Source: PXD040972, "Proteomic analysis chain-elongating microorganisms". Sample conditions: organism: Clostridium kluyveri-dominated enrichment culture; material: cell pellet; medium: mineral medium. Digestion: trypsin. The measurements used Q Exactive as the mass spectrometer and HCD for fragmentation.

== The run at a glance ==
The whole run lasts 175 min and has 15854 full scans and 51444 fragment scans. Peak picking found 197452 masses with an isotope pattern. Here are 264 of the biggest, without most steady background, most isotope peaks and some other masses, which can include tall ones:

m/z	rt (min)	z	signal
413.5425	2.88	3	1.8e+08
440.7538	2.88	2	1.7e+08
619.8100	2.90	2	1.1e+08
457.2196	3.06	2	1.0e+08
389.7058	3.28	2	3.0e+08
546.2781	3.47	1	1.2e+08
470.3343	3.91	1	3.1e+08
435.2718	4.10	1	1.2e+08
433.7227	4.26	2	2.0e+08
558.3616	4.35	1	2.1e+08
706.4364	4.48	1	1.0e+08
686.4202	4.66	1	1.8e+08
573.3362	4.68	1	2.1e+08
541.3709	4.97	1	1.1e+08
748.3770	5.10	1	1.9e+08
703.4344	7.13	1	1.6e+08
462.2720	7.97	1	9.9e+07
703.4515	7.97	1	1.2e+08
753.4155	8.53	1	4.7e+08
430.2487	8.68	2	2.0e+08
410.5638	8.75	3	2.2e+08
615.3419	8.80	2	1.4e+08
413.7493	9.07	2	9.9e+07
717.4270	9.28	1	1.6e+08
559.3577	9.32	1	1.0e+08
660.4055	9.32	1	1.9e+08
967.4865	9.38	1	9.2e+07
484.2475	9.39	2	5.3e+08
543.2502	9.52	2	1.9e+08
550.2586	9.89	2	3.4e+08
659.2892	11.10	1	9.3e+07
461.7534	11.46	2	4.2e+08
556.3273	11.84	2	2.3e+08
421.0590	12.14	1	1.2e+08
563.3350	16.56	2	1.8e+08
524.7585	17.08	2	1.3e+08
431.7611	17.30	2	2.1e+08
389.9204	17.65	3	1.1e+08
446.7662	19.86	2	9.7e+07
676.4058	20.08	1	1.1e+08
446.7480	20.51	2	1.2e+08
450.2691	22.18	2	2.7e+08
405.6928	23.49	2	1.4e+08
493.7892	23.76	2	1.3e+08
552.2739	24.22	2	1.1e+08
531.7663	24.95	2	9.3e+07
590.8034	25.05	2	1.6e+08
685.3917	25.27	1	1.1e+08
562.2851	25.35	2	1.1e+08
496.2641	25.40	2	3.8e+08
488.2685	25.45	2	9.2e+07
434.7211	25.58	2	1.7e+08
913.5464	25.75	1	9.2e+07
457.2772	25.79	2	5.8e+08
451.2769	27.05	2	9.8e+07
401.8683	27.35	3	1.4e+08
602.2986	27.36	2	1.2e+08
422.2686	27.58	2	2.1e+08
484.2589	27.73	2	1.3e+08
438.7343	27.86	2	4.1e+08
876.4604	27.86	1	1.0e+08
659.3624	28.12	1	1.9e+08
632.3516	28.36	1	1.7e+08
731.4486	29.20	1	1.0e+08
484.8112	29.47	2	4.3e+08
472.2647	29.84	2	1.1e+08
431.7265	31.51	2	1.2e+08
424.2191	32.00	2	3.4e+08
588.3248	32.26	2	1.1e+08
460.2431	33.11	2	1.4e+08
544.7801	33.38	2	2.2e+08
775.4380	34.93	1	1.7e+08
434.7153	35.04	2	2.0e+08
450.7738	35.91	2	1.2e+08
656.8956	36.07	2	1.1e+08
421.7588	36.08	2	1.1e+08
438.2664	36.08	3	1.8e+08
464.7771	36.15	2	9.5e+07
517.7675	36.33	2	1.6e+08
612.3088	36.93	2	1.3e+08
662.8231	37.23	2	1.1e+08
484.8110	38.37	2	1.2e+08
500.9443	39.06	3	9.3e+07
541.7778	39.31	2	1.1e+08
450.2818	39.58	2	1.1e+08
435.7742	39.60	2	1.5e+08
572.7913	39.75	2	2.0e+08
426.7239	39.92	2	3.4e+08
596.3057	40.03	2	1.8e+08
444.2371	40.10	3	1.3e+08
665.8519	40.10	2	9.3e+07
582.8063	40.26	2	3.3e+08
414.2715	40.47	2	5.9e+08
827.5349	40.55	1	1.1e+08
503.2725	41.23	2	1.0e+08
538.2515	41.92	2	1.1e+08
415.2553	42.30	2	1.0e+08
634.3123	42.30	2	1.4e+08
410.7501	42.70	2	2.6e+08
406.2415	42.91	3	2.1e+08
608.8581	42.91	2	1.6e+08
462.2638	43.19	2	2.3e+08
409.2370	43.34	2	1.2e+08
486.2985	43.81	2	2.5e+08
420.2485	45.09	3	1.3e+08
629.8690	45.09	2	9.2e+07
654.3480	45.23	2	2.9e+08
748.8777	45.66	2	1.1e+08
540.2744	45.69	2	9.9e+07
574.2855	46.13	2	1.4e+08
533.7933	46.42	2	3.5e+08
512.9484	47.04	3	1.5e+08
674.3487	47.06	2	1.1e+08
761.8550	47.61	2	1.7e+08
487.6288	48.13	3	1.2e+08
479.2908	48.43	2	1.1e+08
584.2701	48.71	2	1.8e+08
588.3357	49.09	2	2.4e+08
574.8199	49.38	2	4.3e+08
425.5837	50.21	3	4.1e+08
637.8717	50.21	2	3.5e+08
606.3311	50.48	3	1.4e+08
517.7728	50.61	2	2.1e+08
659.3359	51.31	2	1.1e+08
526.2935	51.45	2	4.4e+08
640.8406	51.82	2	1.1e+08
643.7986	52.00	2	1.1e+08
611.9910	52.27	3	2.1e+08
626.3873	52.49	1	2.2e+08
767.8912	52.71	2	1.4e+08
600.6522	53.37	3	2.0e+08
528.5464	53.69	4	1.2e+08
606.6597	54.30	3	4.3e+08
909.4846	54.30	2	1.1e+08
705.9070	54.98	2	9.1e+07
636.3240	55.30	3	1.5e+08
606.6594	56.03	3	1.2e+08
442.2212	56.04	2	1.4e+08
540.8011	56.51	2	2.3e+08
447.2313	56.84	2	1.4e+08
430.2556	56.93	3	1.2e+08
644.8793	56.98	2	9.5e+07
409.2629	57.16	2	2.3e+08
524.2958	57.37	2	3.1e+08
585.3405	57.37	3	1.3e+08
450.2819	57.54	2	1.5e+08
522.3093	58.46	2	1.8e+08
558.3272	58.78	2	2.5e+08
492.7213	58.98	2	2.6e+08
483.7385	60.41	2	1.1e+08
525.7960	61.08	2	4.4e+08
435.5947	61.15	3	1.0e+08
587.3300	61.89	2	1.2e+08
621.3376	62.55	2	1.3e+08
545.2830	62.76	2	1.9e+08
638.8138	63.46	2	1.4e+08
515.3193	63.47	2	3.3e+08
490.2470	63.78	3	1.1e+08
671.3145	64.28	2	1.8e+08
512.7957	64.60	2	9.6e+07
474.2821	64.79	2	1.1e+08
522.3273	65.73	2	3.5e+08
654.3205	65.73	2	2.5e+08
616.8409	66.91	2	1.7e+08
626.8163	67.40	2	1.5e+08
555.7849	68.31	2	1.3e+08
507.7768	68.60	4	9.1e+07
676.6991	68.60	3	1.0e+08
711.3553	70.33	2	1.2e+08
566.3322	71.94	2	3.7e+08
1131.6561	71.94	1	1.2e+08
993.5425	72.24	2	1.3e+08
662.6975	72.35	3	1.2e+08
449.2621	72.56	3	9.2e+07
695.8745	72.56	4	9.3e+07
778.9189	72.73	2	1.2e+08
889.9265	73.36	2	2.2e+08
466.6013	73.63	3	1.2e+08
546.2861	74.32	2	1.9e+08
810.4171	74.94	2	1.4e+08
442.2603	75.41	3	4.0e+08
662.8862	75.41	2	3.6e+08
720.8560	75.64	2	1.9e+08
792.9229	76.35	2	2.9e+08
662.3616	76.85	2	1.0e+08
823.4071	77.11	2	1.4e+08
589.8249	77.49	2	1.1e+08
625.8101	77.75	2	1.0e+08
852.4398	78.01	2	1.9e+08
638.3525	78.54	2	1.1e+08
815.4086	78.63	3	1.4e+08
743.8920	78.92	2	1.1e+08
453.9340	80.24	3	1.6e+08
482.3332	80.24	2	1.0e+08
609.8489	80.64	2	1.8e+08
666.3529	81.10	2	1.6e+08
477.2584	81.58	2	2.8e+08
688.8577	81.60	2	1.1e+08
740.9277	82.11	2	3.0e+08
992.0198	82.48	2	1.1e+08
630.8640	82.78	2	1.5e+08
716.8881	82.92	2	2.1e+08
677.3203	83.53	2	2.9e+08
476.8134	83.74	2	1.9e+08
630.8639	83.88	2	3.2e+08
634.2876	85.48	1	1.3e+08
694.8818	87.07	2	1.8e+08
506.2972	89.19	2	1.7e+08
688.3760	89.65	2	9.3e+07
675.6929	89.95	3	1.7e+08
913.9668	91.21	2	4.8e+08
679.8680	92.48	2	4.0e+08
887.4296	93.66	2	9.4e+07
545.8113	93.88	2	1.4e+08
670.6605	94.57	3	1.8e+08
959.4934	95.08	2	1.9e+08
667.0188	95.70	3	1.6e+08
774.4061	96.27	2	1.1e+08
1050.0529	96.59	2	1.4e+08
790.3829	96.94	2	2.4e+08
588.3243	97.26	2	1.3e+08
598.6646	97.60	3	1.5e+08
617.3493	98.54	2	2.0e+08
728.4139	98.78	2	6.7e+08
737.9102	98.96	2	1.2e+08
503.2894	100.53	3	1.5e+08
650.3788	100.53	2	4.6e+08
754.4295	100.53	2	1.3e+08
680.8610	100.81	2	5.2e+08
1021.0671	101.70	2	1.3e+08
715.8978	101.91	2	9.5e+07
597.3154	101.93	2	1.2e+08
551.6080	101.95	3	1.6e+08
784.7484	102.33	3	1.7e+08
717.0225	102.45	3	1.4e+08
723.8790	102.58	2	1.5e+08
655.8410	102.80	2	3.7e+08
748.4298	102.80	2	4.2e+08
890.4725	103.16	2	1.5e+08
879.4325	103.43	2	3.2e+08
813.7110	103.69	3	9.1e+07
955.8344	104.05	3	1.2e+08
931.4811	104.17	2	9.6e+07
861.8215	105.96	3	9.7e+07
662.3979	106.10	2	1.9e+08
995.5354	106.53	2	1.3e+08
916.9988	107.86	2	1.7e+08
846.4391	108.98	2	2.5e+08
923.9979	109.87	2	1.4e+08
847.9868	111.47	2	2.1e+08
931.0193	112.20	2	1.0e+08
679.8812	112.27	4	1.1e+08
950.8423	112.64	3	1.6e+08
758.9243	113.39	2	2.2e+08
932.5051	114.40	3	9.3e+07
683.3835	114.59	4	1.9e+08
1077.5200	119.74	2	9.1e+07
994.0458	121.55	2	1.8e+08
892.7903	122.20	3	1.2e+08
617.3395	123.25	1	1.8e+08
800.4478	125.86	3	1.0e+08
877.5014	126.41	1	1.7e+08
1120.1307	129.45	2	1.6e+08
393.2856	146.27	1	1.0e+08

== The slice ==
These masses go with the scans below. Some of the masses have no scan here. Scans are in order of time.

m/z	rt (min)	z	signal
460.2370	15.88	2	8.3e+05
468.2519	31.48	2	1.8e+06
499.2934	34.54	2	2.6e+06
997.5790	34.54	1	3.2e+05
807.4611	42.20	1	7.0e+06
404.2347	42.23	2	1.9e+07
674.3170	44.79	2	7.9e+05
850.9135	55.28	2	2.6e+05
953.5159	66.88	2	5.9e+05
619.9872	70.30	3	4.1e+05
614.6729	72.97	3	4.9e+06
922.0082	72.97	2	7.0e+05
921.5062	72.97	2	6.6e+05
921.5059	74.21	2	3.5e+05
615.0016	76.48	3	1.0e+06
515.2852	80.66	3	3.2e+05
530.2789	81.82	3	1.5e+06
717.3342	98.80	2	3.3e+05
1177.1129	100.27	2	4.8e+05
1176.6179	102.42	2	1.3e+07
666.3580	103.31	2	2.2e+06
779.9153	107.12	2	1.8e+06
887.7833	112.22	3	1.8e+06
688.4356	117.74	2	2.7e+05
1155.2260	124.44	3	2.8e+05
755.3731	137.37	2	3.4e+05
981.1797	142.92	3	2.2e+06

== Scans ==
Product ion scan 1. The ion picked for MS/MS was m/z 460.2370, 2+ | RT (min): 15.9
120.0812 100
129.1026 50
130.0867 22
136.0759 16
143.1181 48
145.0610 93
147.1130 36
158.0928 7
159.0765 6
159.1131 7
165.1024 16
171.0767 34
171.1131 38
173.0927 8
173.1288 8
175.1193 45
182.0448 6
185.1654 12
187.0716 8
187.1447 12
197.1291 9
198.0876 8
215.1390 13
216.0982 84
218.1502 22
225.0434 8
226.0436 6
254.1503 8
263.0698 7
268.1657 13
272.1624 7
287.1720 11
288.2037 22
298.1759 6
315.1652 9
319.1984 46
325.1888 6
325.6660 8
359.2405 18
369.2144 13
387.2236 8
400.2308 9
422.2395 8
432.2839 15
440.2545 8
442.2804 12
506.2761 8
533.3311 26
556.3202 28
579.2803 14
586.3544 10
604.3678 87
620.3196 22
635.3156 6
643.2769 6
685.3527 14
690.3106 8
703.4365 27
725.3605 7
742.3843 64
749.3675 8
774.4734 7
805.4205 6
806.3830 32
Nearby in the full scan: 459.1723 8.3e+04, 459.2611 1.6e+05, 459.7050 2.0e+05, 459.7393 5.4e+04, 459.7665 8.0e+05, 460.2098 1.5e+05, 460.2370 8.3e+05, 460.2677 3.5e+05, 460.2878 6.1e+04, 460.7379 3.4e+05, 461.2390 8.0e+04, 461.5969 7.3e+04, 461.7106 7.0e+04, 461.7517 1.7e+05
Peak identities: 143.1181 is a2; 158.0928 is y1-NH3; 171.1131 is b2; 175.1193 is y1; 272.1624 is a3; 288.2037 is y2; 359.2405 is y3; 442.2804 is y4-CH4SO; 506.2761 is y4; 556.3202 is y5-CH4SO; 620.3196 is y5; 742.3843 is y7-CH4SO; 749.3675 is y6; 806.3830 is y7
Peptide candidates:
  LGENM(ox)AIR	0.99

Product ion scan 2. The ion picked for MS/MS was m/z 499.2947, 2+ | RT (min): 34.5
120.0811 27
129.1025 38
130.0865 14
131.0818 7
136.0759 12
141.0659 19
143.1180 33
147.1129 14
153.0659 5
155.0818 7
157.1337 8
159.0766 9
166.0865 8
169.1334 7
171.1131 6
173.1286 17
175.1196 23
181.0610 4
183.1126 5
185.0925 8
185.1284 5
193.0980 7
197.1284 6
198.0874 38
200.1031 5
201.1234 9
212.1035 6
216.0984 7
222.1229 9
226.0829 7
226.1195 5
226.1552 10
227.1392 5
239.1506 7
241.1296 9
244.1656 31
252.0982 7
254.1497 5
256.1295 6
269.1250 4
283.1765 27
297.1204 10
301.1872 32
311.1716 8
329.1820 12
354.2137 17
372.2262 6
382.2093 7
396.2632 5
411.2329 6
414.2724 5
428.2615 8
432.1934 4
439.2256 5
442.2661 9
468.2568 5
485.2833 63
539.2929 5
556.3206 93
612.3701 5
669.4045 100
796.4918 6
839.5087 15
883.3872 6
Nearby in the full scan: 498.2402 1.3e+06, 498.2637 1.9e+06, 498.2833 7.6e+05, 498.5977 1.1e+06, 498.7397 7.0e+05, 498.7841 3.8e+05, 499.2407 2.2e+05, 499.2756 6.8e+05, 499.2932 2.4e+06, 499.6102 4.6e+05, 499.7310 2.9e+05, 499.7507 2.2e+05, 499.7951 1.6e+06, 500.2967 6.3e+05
Peak identities: 131.0818 is a2; 141.0659 is b2-H2O; 143.1180 is int. GI-CO; 155.0818 is int. GP; 157.1337 is int. IA-CO; 159.0766 is b2; 169.1334 is int. PV-CO; 171.1131 is int. GI; 175.1196 is y1; 185.1284 is int. IA; 197.1284 is int. PV; 198.0874 is b3-H2O; 212.1035 is int. GGP; 216.0984 is b3; 254.1497 is int. GPV; 301.1872 is a4; 311.1716 is b4-H2O; 329.1820 is b4; 354.2137 is y3-NH3; 411.2329 is y4-NH3; 414.2724 is a5; 428.2615 is y4; 442.2661 is b5; 468.2568 is y5-NH3; 485.2833 is y5; 539.2929 is y6-NH3; 556.3206 is y6; 669.4045 is y7; 839.5087 is y9
Peptide candidates:
  GTGIIAGGPVR	0.99

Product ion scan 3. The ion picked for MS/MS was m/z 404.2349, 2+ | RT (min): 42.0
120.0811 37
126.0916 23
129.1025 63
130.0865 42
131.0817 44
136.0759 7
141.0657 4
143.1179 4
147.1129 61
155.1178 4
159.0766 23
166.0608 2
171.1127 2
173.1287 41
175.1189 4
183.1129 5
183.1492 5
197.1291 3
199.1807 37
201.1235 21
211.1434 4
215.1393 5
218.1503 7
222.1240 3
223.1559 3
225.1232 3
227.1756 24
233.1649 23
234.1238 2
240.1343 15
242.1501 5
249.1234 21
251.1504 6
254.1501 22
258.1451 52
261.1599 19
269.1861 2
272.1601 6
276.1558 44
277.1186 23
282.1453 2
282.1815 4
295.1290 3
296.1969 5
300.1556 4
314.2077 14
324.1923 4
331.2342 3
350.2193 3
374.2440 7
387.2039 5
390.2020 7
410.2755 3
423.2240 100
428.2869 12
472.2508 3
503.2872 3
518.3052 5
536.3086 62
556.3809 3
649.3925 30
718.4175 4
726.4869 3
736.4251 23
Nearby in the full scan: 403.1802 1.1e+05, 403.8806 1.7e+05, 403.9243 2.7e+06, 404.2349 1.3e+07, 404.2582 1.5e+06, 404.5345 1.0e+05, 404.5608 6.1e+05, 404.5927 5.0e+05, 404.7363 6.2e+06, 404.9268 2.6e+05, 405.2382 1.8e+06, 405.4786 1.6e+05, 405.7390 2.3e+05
Peak identities: 120.0811 is imm F; 129.1025 is y1-H2O; 130.0865 is y1-NH3; 131.0817 is a2; 141.0657 is b2-H2O; 147.1129 is y1; 159.0766 is b2; 173.1287 is int. SL-CO; 183.1129 is int. SL-H2O; 199.1807 is int. LI-CO; 201.1235 is int. SL; 227.1756 is int. LI; 233.1649 is int. IF-CO; 249.1234 is int. FE-CO; 254.1501 is b3-H2O; 258.1451 is y2-H2O; 261.1599 is int. IF; 272.1601 is b3; 276.1558 is y2; 277.1186 is int. FE; 296.1969 is int. SLI-H2O; 314.2077 is int. SLI; 374.2440 is int. LIF; 390.2020 is int. IFE; 423.2240 is y3; 503.2872 is int. LIFE; 536.3086 is y4; 649.3925 is y5; 718.4175 is y6-H2O; 736.4251 is y6
Peptide candidates:
  ASLIFEK	0.99

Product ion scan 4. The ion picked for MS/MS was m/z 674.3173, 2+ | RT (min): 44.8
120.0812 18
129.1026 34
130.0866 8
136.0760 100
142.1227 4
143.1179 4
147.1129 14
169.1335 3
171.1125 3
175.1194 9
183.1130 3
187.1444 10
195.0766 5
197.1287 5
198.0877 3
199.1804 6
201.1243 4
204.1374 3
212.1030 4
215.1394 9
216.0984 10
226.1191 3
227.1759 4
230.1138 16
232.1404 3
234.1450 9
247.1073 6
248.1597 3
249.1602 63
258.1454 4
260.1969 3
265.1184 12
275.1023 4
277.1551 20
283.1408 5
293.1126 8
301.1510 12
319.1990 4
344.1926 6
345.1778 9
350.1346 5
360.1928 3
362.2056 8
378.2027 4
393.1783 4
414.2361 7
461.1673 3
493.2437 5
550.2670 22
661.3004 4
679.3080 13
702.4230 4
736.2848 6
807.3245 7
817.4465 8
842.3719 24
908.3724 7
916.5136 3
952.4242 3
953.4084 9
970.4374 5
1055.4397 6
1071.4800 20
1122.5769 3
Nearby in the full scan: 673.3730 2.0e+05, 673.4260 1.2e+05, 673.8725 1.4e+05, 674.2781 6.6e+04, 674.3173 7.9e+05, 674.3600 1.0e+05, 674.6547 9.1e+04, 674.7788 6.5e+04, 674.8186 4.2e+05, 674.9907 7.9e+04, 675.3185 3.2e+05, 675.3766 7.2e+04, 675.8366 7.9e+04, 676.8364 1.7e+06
Peak identities: 129.1026 is y1-H2O; 130.0866 is y1-NH3; 136.0760 is imm Y; 147.1129 is y1; 187.1444 is int. LT-CO; 197.1287 is int. LT-H2O; 198.0877 is int. QS-H2O; 212.1030 is int. TQ-H2O; 215.1394 is int. LT; 216.0984 is int. QS; 230.1138 is int. TQ; 234.1450 is y2; 249.1602 is a2; 265.1184 is int. YE-CO; 275.1023 is int. YE-H2O; 277.1551 is b2; 293.1126 is int. YE; 344.1926 is y3-H2O; 345.1778 is y3-NH3; 350.1346 is int. YEG; 360.1928 is b3-H2O; 362.2056 is y3; 378.2027 is b3; 393.1783 is int. TQY; 493.2437 is y4; 550.2670 is y5; 661.3004 is y6-H2O; 679.3080 is y6; 842.3719 is y7; 952.4242 is y8-H2O; 953.4084 is y8-NH3; 970.4374 is y8; 1071.4800 is y9
Peptide candidates:
  YLTQYEGMQSK	0.99

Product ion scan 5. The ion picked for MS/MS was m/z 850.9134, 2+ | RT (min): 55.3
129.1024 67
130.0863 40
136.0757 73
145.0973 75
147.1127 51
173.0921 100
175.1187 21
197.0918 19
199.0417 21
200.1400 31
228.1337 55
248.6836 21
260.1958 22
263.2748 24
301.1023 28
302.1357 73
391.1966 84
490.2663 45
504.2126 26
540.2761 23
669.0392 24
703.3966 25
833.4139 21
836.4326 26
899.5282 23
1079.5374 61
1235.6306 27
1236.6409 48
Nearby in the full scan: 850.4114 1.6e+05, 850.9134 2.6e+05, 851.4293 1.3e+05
Peak identities: 129.1024 is y1-H2O; 130.0863 is y1-NH3; 136.0757 is imm Y; 145.0973 is a2; 147.1127 is y1; 173.0921 is b2; 260.1958 is y2; 302.1357 is b3; 504.2126 is b5-H2O; 540.2761 is y9 2+; 703.3966 is y6; 1079.5374 is y9; 1235.6306 is y11; 1236.6409 is y11 isotope
Peptide candidates:
  TAEYGVFNDKDEALK as its M+1 isotope	0.99

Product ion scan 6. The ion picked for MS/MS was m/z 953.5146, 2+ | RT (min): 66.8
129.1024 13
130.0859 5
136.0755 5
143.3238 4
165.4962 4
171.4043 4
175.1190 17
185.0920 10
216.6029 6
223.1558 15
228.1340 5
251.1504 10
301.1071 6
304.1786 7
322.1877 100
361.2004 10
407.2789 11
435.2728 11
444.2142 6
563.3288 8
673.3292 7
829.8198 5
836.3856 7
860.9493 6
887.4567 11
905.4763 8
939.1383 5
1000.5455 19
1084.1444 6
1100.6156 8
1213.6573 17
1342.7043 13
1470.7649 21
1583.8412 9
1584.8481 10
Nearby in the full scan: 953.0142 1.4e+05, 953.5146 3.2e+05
Peak identities: 175.1190 is y1; 223.1558 is int. HI-CO; 251.1504 is int. HI; 304.1786 is b3-H2O; 322.1877 is b3; 407.2789 is a4; 435.2728 is b4; 444.2142 is y4; 563.3288 is b5; 673.3292 is y6; 860.9493 is y15 2+; 887.4567 is y8; 905.4763 is b8; 1000.5455 is y9; 1213.6573 is y11; 1342.7043 is y12; 1470.7649 is y13; 1583.8412 is y14; 1584.8481 is y14 isotope
Peptide candidates:
  IAHIQENVLTIQTGPDR as its M+1 isotope	0.99

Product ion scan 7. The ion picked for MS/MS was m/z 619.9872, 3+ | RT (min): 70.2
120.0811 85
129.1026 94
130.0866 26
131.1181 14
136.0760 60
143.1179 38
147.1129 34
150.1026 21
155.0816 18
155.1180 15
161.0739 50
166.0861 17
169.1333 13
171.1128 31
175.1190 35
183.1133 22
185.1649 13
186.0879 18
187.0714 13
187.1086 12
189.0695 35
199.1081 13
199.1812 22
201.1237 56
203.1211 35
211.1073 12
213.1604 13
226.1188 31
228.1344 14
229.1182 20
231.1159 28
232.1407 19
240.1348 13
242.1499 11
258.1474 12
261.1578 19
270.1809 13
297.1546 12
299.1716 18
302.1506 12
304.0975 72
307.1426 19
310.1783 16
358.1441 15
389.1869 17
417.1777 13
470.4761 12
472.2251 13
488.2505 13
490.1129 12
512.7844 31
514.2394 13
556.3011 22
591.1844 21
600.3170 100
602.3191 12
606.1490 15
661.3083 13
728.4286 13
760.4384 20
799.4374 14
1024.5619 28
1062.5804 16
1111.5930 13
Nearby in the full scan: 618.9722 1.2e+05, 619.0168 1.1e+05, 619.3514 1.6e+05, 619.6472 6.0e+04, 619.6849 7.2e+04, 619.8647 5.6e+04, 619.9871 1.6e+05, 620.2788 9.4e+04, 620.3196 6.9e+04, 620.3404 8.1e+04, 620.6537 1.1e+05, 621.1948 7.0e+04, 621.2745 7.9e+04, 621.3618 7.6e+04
Peak identities: 129.1026 is y1-H2O; 130.0866 is y1-NH3; 147.1129 is y1; 161.0739 is a2; 189.0695 is b2; 297.1546 is int. PQA; 304.0975 is b3; 307.1426 is y2; 389.1869 is y3-NH3; 417.1777 is b4; 512.7844 is y9 2+; 556.3011 is y10 2+; 600.3170 is y5; 1024.5619 is y9; 1111.5930 is y10
Peptide candidates:
  GMDLVMVSPQAKPPVC(cam)K as its M+1 isotope	0.99

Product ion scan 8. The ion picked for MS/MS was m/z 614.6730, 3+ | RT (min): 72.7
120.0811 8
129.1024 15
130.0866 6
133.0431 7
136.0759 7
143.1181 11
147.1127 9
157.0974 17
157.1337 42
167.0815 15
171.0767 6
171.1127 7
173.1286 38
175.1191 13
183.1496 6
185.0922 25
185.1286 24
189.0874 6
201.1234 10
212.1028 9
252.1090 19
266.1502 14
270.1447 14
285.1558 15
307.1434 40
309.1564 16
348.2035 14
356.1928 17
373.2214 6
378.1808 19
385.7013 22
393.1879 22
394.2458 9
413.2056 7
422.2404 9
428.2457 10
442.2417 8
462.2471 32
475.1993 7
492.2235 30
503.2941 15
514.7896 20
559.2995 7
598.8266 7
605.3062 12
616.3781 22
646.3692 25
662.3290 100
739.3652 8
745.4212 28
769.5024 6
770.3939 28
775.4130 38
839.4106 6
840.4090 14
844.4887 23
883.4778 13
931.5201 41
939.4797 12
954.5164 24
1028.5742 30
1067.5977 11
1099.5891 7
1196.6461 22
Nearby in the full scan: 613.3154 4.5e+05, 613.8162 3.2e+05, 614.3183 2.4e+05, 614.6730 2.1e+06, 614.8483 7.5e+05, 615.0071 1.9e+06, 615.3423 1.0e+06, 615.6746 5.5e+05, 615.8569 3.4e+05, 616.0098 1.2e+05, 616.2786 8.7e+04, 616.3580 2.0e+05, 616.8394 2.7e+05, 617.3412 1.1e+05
Peak identities: 129.1024 is y1-H2O; 130.0866 is y1-NH3; 133.0431 is imm C(cam); 147.1127 is y1; 157.1337 is a2; 185.1286 is b2; 285.1558 is int. GIN; 307.1434 is y2; 309.1564 is int. NPP; 348.2035 is int. PLH; 356.1928 is int. GINA; 378.1808 is y3; 422.2404 is int. PPNI; 462.2471 is int. PLHN; 475.1993 is y4-NH3; 492.2235 is y4; 559.2995 is int. PLHNP; 598.8266 is y11 2+; 605.3062 is y5; 646.3692 is b6; 662.3290 is y6; 775.4130 is y7; 954.5164 is b9; 1067.5977 is b10; 1099.5891 is y10; 1196.6461 is y11
Peptide candidates:
  LAPLHNPPNIIGINAC(cam)K	0.99

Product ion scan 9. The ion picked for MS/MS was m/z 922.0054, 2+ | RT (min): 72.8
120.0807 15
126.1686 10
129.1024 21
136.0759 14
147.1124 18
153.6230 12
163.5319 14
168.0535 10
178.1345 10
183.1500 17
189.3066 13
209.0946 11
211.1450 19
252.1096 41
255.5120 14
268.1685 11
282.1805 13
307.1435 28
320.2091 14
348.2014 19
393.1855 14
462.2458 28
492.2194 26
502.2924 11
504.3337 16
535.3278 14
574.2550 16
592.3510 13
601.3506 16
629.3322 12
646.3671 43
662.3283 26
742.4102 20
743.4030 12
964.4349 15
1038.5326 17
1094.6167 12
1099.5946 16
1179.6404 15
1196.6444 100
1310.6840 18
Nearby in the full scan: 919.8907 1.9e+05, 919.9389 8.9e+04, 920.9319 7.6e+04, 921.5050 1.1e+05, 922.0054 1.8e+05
Peak identities: 129.1024 is y1-H2O; 147.1124 is y1; 183.1500 is int. PL-CO; 211.1450 is int. PL; 252.1096 is int. HN; 282.1805 is b3; 307.1435 is y2; 348.2014 is int. PLH; 462.2458 is int. PLHN; 492.2194 is y4; 646.3671 is b6; 662.3283 is y6; 1099.5946 is y10; 1196.6444 is y11; 1310.6840 is y12
Peptide candidates:
  LAPLHNPPNIIGINAC(cam)K as its M+1 isotope	0.98

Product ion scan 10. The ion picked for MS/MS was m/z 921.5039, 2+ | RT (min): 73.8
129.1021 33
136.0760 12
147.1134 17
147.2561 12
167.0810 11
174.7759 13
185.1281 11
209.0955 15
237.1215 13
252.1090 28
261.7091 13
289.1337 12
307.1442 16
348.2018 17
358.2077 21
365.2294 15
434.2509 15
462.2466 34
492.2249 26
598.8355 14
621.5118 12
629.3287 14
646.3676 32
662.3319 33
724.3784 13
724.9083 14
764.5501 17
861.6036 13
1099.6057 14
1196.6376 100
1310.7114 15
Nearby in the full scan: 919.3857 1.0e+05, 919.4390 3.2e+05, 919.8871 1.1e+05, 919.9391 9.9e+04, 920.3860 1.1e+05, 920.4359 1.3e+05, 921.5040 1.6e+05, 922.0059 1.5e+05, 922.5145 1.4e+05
The same neutral mass as scan 8, at another charge. Recurring here: that scan's b6, y1, y2, y4, y6, y10, y11 and y11 2+.
Peak identities: 129.1021 is y1-H2O; 147.1134 is y1; 185.1281 is b2; 252.1090 is int. HN; 289.1337 is y2-H2O; 307.1442 is y2; 348.2018 is int. PLH; 462.2466 is int. PLHN; 492.2249 is y4; 598.8355 is y11 2+; 646.3676 is b6; 662.3319 is y6; 724.3784 is y13 2+; 1099.6057 is y10; 1196.6376 is y11
Peptide candidates:
  LAPLHNPPNIIGINAC(cam)K	0.99

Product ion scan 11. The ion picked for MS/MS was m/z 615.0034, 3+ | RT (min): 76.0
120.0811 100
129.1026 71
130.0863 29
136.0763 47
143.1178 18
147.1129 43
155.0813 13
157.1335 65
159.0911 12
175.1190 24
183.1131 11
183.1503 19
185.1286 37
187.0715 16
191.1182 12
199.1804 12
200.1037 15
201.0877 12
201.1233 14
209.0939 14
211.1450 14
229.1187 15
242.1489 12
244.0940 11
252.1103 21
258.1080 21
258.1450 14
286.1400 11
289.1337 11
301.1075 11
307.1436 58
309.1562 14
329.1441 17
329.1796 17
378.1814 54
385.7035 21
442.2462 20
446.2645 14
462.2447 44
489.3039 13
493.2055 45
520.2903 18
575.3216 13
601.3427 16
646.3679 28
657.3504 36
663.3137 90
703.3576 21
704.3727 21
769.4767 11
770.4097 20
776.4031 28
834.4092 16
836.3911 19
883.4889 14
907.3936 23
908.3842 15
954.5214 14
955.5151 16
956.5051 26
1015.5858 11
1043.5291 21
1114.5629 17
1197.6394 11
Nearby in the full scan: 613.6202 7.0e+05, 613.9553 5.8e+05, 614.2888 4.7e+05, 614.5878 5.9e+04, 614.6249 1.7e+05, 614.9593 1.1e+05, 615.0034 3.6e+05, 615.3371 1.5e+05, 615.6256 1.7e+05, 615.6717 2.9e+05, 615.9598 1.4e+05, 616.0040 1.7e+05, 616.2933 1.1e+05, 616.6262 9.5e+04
Relative to scan 8, the neutral mass is about 0.99 Da heavier. Shared peaks include that scan's b2, b6, b9, y1, y2 and y3. Shifted by that mass: scan 8's y4 to 493.2055, y6 to 663.3137, y7 to 776.4031, y11 to 1197.6394.
Peak identities: 129.1026 is y1-H2O; 130.0863 is y1-NH3; 147.1129 is y1; 157.1335 is a2; 185.1286 is b2; 286.1400 is int. GIN(deam); 289.1337 is y2-H2O; 307.1436 is y2; 309.1562 is int. NPP; 378.1814 is y3; 462.2447 is int. PLHN; 493.2055 is y4; 646.3679 is b6; 663.3137 is y6; 776.4031 is y7; 954.5214 is b9; 1197.6394 is y11
Peptide candidates:
  LAPLHNPPNIIGIN(deam)AC(cam)K	0.99

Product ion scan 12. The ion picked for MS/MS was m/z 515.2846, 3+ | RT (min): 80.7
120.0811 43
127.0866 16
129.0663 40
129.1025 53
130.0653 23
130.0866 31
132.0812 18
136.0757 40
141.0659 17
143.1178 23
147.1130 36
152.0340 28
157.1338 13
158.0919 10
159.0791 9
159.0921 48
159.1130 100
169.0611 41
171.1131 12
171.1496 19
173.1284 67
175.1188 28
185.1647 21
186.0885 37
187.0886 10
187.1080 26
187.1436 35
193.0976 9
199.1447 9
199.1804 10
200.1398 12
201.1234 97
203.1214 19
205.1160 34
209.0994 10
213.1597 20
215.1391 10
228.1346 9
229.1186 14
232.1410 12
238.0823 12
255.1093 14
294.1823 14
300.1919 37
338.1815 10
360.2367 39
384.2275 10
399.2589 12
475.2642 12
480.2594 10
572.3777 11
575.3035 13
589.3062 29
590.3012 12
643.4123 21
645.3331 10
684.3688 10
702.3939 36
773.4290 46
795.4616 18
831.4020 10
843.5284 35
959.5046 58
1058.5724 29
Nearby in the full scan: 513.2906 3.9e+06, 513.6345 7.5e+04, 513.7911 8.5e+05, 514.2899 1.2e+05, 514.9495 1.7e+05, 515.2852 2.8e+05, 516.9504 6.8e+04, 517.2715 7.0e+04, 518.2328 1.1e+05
Peak identities: 129.1025 is y1-H2O; 130.0866 is y1-NH3; 147.1130 is y1; 158.0919 is a2; 159.0921 is imm W; 169.0611 is b2-NH3; 186.0885 is b2; 255.1093 is b3-H2O; 300.1919 is int. SLV; 360.2367 is y3; 399.2589 is int. SLVV; 475.2642 is y4; 480.2594 is y8 2+; 589.3062 is y5; 702.3939 is y6; 773.4290 is y7; 959.5046 is y8; 1058.5724 is y9
Peptide candidates:
  GQSLVVWALNDGRK as its M+1 isotope	0.99

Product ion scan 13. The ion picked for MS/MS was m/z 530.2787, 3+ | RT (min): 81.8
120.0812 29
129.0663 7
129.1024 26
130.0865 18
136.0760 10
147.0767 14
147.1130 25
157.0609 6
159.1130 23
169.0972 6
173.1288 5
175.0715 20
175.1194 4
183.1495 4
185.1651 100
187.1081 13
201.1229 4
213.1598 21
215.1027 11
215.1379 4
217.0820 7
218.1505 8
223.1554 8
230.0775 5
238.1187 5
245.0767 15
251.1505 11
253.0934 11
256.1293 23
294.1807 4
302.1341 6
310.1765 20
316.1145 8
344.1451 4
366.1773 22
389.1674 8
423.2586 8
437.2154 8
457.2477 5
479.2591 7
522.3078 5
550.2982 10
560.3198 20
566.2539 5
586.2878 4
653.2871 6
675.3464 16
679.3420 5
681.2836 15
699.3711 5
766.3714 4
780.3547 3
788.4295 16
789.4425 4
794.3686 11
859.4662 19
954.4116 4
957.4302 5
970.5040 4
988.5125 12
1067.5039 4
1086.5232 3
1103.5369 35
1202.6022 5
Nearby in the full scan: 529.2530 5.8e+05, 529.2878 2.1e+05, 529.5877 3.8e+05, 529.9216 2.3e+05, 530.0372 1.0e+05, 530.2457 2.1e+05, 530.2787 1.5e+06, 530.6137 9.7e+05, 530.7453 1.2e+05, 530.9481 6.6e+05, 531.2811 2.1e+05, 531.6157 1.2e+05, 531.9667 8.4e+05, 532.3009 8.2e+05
Peak identities: 129.1024 is y1-H2O; 130.0865 is y1-NH3; 136.0760 is imm Y; 147.0767 is y2-NH3 2+; 147.1130 is y1; 310.1765 is y2; 316.1145 is int. DEA; 366.1773 is int. LDH; 423.2586 is y3; 437.2154 is int. ALDH; 479.2591 is int. LDHI; 560.3198 is y4; 675.3464 is y5; 788.4295 is y6; 859.4662 is y7; 970.5040 is y8-H2O; 988.5125 is y8; 1103.5369 is y9
Peptide candidates:
  VVSSLDEALDHIYK	0.95

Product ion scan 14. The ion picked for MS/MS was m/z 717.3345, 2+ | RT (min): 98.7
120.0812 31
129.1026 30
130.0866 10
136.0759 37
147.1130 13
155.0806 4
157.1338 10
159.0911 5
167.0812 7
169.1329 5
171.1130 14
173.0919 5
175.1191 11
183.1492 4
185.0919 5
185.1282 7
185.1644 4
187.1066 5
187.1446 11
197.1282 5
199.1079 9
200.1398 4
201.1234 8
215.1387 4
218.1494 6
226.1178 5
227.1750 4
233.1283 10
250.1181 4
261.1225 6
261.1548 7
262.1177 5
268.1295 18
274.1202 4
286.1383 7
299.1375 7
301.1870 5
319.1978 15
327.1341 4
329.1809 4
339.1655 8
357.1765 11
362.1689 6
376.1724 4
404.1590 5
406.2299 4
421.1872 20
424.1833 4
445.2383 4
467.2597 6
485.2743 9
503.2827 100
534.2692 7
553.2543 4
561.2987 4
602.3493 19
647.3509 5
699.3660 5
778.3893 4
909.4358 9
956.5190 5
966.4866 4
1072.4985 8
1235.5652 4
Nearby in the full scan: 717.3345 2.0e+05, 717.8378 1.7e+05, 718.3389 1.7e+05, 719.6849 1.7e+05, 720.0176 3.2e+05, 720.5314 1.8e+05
Peak identities: 129.1026 is y1-H2O; 130.0866 is y1-NH3; 136.0759 is imm Y; 147.1130 is y1; 171.1130 is a2; 199.1079 is b2; 261.1548 is y2; 362.1689 is b3; 376.1724 is int. MML; 404.1590 is y3-NH3; 421.1872 is y3; 424.1833 is int. PYY; 534.2692 is y4; 647.3509 is y5; 778.3893 is y6; 909.4358 is y7; 1072.4985 is y8; 1235.5652 is y9
Peptide candidates:
  TPYYMMLIC(cam)NK	0.99

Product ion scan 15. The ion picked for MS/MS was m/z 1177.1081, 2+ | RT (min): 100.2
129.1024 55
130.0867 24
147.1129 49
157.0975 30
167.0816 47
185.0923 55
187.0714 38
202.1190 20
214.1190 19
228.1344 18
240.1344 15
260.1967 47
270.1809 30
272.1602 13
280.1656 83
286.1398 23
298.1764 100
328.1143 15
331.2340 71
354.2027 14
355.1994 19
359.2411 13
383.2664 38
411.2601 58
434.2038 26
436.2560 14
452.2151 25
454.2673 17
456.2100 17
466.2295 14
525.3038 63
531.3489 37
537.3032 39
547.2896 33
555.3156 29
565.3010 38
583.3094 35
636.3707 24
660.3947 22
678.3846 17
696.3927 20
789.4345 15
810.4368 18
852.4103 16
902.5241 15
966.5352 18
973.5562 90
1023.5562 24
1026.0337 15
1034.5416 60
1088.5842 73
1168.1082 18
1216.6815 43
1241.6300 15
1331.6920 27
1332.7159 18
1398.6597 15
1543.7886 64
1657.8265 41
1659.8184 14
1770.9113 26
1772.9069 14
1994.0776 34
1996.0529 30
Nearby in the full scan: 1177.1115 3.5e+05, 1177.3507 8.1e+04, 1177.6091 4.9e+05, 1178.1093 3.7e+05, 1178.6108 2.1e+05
Peak identities: 129.1024 is y1-H2O; 130.0867 is y1-NH3; 147.1129 is y1; 157.0975 is int. GV; 167.0816 is int. PS-H2O; 185.0923 is int. PS; 187.0714 is b2; 228.1344 is int. IN; 260.1967 is y2; 272.1602 is int. SIA; 280.1656 is int. PSI-H2O; 286.1398 is b3; 298.1764 is int. PSI; 328.1143 is int. PDD; 331.2340 is y3; 411.2601 is int. PSII; 452.2151 is b5-H2O; 456.2100 is int. PDDK; 525.3038 is int. PSIIN; 531.3489 is y5; 555.3156 is a6; 565.3010 is b6-H2O; 583.3094 is b6; 660.3947 is y6; 678.3846 is b7-H2O; 696.3927 is b7; 789.4345 is y7; 810.4368 is b8; 902.5241 is y8; 973.5562 is y9; 1026.0337 is y19-NH3 2+; 1034.5416 is y19 2+; 1088.5842 is y10; 1168.1082 is prec-H2O 2+; 1216.6815 is y11; 1543.7886 is y14; 1657.8265 is y15; 1770.9113 is y16
Peptide candidates:
  EGVPSIINPDDKN(deam)ALEESIALK	0.99

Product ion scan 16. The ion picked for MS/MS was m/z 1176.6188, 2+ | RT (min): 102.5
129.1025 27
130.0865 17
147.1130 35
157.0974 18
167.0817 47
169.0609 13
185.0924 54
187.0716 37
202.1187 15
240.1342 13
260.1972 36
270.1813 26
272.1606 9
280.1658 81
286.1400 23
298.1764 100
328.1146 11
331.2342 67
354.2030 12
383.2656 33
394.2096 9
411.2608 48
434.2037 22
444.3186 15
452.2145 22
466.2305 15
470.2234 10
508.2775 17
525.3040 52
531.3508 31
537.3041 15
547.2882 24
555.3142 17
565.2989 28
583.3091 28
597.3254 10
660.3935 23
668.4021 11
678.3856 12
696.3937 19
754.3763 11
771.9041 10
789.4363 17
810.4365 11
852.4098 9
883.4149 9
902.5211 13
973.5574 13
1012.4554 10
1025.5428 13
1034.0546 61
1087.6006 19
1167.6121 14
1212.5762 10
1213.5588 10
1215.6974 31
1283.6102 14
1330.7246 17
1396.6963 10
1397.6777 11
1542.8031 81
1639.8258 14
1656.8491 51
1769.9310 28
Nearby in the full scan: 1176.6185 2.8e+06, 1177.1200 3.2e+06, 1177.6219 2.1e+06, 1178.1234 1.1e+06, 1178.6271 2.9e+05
Against scan 15, the neutral mass is about 0.98 Da lighter. The peaks in common include scan 15's y1, y2, y3, y5, y6, y7, y8 and y9. Shifted by that mass: that scan's y10 to 1087.6006, y11 to 1215.6974, y14 to 1542.8031, y15 to 1656.8491, y16 to 1769.9310.
Peak identities: 129.1025 is y1-H2O; 130.0865 is y1-NH3; 147.1130 is y1; 157.0974 is int. GV; 167.0817 is int. PS-H2O; 169.0609 is b2-H2O; 185.0924 is int. PS; 187.0716 is b2; 260.1972 is y2; 272.1606 is int. SIA; 280.1658 is int. PSI-H2O; 286.1400 is b3; 298.1764 is int. PSI; 328.1146 is int. PDD; 331.2342 is y3; 411.2608 is int. PSII; 444.3186 is y4; 452.2145 is b5-H2O; 470.2234 is b5; 525.3040 is int. PSIIN; 531.3508 is y5; 555.3142 is a6; 565.2989 is b6-H2O; 583.3091 is b6; 660.3935 is y6; 668.4021 is a7; 678.3856 is b7-H2O; 696.3937 is b7; 771.9041 is y14 2+; 789.4363 is y7; 810.4365 is b8; 902.5211 is y8; 973.5574 is y9; 1025.5428 is y19-NH3 2+; 1034.0546 is y19 2+; 1087.6006 is y10; 1167.6121 is prec-H2O 2+; 1215.6974 is y11; 1330.7246 is y12; 1542.8031 is y14; 1639.8258 is y15-NH3; 1656.8491 is y15; 1769.9310 is y16
Peptide candidates:
  EGVPSIINPDDKNALEESIALK	0.99

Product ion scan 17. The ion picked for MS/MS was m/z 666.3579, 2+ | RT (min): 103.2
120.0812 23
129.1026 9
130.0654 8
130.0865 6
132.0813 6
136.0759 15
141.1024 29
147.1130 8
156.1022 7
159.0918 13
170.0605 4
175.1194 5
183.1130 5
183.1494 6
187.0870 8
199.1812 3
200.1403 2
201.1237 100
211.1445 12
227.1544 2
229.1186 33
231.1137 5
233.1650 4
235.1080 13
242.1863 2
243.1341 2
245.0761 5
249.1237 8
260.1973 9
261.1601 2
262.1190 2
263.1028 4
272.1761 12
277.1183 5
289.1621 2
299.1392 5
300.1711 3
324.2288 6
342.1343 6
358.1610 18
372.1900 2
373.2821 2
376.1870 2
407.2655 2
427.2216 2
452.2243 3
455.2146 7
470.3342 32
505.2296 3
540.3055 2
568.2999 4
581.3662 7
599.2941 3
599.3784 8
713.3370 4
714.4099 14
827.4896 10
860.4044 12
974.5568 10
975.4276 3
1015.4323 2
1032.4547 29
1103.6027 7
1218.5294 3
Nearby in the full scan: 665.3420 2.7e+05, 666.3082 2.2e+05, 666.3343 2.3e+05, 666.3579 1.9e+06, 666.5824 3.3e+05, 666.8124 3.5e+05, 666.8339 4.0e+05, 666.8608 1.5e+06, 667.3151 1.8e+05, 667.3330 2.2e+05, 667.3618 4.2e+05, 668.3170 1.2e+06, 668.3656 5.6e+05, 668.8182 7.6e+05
Peak identities: 120.0812 is imm F; 129.1026 is y1-H2O; 130.0865 is y1-NH3; 147.1130 is y1; 183.1494 is int. PI-CO; 201.1237 is a2; 211.1445 is int. PI; 229.1186 is b2; 233.1650 is int. FI-CO; 242.1863 is y2-H2O; 243.1341 is int. IE; 245.0761 is int. DE; 249.1237 is int. EF-CO; 260.1973 is y2; 261.1601 is int. FI; 277.1183 is int. EF; 324.2288 is int. PII; 358.1610 is b3; 373.2821 is y3; 376.1870 is int. FID; 455.2146 is int. IDEP; 470.3342 is y4; 505.2296 is b4; 581.3662 is y5-H2O; 599.3784 is y5; 714.4099 is y6; 827.4896 is y7; 974.5568 is y8; 1103.6027 is y9
Peptide candidates:
  DIEFIDEPIIK	0.99

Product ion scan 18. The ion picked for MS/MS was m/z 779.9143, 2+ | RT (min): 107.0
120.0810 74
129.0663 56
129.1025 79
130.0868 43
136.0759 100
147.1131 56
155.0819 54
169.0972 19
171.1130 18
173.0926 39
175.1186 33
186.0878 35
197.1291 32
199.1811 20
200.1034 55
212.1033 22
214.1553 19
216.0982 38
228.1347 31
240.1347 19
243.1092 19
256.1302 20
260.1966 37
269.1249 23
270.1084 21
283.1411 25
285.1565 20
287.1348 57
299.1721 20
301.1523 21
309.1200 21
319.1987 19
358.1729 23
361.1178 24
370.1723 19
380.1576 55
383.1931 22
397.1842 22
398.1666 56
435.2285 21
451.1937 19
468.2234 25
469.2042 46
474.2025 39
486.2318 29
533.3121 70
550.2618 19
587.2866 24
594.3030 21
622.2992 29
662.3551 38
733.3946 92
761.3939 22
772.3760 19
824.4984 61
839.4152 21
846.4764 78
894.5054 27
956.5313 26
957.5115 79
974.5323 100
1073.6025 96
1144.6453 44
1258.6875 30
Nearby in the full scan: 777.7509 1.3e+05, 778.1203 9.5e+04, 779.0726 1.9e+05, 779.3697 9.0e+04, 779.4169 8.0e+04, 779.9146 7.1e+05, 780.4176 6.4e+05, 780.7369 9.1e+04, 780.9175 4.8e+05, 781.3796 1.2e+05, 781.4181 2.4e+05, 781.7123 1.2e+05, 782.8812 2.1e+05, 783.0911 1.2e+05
Peak identities: 129.0663 is b2; 129.1025 is y1-H2O; 130.0868 is y1-NH3; 147.1131 is y1; 155.0819 is int. AT-H2O; 171.1130 is int. AV; 173.0926 is int. AT; 186.0878 is int. NA; 200.1034 is b3; 216.0982 is int. TN; 228.1347 is int. VQ; 260.1966 is y2; 269.1249 is int. ATN-H2O; 283.1411 is b4-H2O; 285.1565 is int. NAV; 287.1348 is int. ATN; 299.1721 is int. AVQ; 301.1523 is b4; 358.1729 is int. AATN; 361.1178 is int. AEC(cam); 397.1842 is b5-H2O; 398.1666 is b5-NH3; 468.2234 is b6-H2O; 469.2042 is b6-NH3; 474.2025 is int. IAEC(cam); 486.2318 is b6; 533.3121 is y4; 662.3551 is y5; 733.3946 is y6; 846.4764 is y7; 956.5313 is y8-H2O; 957.5115 is y8-NH3; 974.5323 is y8; 1073.6025 is y9; 1144.6453 is y10; 1258.6875 is y11
Peptide candidates:
  GAATNAVQIAEC(cam)LIK	0.99

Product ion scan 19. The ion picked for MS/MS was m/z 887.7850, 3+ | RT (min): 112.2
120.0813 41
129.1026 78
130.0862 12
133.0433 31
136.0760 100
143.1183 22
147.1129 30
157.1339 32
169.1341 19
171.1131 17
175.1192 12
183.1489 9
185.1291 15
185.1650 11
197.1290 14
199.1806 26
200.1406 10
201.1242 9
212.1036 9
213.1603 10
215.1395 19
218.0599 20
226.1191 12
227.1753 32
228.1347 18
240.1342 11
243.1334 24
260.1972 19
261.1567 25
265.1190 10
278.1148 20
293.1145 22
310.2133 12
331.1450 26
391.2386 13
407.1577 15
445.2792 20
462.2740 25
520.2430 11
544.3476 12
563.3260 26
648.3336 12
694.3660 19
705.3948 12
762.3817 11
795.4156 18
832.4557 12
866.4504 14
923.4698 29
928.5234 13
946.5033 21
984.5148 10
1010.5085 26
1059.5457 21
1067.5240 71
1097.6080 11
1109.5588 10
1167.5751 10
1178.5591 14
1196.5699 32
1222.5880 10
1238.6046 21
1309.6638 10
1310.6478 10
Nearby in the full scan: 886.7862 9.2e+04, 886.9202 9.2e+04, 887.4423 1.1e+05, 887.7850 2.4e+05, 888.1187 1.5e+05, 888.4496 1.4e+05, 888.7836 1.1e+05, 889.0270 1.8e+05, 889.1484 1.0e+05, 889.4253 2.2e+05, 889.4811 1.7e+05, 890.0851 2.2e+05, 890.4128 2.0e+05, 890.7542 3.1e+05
Peak identities: 129.1026 is y1-H2O; 130.0862 is y1-NH3; 136.0760 is imm Y; 147.1129 is y1; 157.1339 is a2; 185.1291 is b2; 199.1806 is int. LL-CO; 200.1406 is int. NL-CO; 215.1395 is int. EL-CO; 227.1753 is int. LL; 228.1347 is int. NL; 243.1334 is int. EL; 260.1972 is y2; 265.1190 is int. EY-CO; 278.1148 is int. YN; 293.1145 is int. EY; 391.2386 is y3; 407.1577 is int. EYN; 462.2740 is y4; 520.2430 is int. EYNL; 563.3260 is y5; 694.3660 is y6; 795.4156 is y7; 832.4557 is b7; 866.4504 is y8; 923.4698 is y9; 946.5033 is b8; 1010.5085 is y10; 1067.5240 is y11; 1109.5588 is b9; 1178.5591 is y12-H2O; 1196.5699 is y12; 1238.6046 is b10; 1309.6638 is y13
Peptide candidates:
  AIKEYNLNYELLEGSGATMTAMLK as its M+1 isotope	0.99

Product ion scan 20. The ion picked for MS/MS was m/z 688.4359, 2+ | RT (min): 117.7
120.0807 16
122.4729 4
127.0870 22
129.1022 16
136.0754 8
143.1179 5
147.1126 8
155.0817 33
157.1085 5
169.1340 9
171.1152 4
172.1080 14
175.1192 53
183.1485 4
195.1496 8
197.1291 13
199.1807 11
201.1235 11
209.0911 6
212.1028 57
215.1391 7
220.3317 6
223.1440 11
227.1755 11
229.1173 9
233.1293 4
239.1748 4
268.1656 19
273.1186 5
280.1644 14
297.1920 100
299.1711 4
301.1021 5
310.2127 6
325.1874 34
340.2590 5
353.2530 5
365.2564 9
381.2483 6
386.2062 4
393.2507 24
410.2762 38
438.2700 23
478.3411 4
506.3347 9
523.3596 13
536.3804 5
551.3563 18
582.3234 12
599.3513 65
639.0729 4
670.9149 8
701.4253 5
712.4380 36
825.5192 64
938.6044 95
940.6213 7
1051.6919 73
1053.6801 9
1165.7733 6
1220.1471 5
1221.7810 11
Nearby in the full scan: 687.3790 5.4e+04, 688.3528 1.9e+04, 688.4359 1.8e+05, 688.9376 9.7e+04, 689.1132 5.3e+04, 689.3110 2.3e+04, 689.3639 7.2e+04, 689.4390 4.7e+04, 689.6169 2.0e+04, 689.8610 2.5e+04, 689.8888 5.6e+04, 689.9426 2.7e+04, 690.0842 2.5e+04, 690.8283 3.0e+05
Peak identities: 127.0870 is a2; 155.0817 is b2; 157.1085 is y1-H2O; 169.1340 is int. PV-CO; 175.1192 is y1; 197.1291 is int. PV; 199.1807 is int. LI-CO; 201.1235 is int. ID-CO; 212.1028 is b3; 227.1755 is int. LI; 229.1173 is int. ID; 268.1656 is int. PGL; 273.1186 is y2-NH3; 297.1920 is a4; 310.2127 is int. LPV; 325.1874 is b4; 340.2590 is int. LII; 381.2483 is int. PGLI; 386.2062 is y3-NH3; 410.2762 is a5; 438.2700 is b5; 523.3596 is a6; 551.3563 is b6; 582.3234 is y5-NH3; 599.3513 is y5; 712.4380 is y6; 825.5192 is y7; 938.6044 is y8; 1051.6919 is y9
Peptide candidates:
  GPGLIILLPVIDR	0.99

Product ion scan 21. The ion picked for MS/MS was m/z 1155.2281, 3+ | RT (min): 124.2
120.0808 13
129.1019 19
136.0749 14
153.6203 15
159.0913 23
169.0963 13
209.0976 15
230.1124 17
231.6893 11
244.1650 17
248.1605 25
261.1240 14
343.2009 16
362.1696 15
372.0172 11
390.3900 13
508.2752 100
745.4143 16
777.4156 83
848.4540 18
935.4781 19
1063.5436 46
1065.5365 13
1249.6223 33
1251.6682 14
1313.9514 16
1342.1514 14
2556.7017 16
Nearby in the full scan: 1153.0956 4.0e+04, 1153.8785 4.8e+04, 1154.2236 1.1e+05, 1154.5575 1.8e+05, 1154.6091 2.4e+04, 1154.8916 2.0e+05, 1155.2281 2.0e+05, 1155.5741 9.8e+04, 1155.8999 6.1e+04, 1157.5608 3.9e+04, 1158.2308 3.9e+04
Peak identities: 120.0808 is imm F; 129.1019 is y1-H2O; 136.0749 is imm Y; 159.0913 is imm W; 169.0963 is int. AP; 230.1124 is int. TQ; 248.1605 is y2; 261.1240 is int. PY; 343.2009 is int. TQL; 362.1696 is int. TPY; 508.2752 is y4; 777.4156 is y7; 848.4540 is y8; 935.4781 is y9; 1063.5436 is y11; 1249.6223 is y12
Peptide candidates:
  LVTQLFGDTMMIANATGC(cam)SSIWGASAPATPYTK as its M+3 isotope	0.55
  other	0.45

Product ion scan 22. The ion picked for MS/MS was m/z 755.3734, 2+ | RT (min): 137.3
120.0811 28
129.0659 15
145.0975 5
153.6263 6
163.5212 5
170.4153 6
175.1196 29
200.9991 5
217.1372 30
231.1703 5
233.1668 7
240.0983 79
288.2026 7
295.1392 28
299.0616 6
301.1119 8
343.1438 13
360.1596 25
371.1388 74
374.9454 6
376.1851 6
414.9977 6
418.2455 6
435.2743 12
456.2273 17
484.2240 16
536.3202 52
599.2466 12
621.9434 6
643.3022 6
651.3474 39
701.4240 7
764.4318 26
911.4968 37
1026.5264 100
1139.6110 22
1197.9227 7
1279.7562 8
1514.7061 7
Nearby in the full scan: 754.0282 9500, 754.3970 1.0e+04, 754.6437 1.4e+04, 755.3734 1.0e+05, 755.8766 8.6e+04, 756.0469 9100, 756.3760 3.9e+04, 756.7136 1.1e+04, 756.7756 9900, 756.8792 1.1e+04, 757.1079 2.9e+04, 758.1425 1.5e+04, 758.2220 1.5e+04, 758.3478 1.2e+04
Peak identities: 120.0811 is imm F; 175.1196 is y1; 240.0983 is b2; 288.2026 is y2; 343.1438 is a3; 360.1596 is int. MID; 371.1388 is b3; 376.1851 is int. IDF; 418.2455 is y3-NH3; 435.2743 is y3; 456.2273 is a4; 484.2240 is b4; 536.3202 is y4; 599.2466 is b5; 651.3474 is y5; 764.4318 is y6; 911.4968 is y7; 1026.5264 is y8; 1139.6110 is y9
Peptide candidates:
  (pyro)-QQMIDFLDTFIR	0.99

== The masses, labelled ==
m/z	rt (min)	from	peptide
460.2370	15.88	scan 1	LGENM(ox)AIR
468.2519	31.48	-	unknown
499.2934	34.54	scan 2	GTGIIAGGPVR
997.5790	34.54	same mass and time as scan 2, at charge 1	GTGIIAGGPVR
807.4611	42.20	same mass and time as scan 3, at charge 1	ASLIFEK
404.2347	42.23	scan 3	ASLIFEK
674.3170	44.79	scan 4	YLTQYEGMQSK
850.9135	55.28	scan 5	TAEYGVFNDKDEALK as its M+1 isotope
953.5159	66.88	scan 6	IAHIQENVLTIQTGPDR as its M+1 isotope
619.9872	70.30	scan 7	GMDLVMVSPQAKPPVC(cam)K as its M+1 isotope
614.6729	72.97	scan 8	LAPLHNPPNIIGINAC(cam)K
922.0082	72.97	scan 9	LAPLHNPPNIIGINAC(cam)K as its M+1 isotope
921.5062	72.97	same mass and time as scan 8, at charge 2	LAPLHNPPNIIGINAC(cam)K
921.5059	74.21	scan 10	LAPLHNPPNIIGINAC(cam)K
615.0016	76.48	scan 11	LAPLHNPPNIIGIN(deam)AC(cam)K
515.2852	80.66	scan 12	GQSLVVWALNDGRK as its M+1 isotope
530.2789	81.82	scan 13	VVSSLDEALDHIYK
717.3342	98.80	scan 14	TPYYMMLIC(cam)NK
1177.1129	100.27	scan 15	EGVPSIINPDDKN(deam)ALEESIALK
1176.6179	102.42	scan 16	EGVPSIINPDDKNALEESIALK
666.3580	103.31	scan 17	DIEFIDEPIIK
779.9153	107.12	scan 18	GAATNAVQIAEC(cam)LIK
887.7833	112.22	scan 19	AIKEYNLNYELLEGSGATMTAMLK as its M+1 isotope
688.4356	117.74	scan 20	GPGLIILLPVIDR
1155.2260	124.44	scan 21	LVTQLFGDTMMIANATGC(cam)SSIWGASAPATPYTK as its M+3 isotope (uncertain)
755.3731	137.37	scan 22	(pyro)-QQMIDFLDTFIR
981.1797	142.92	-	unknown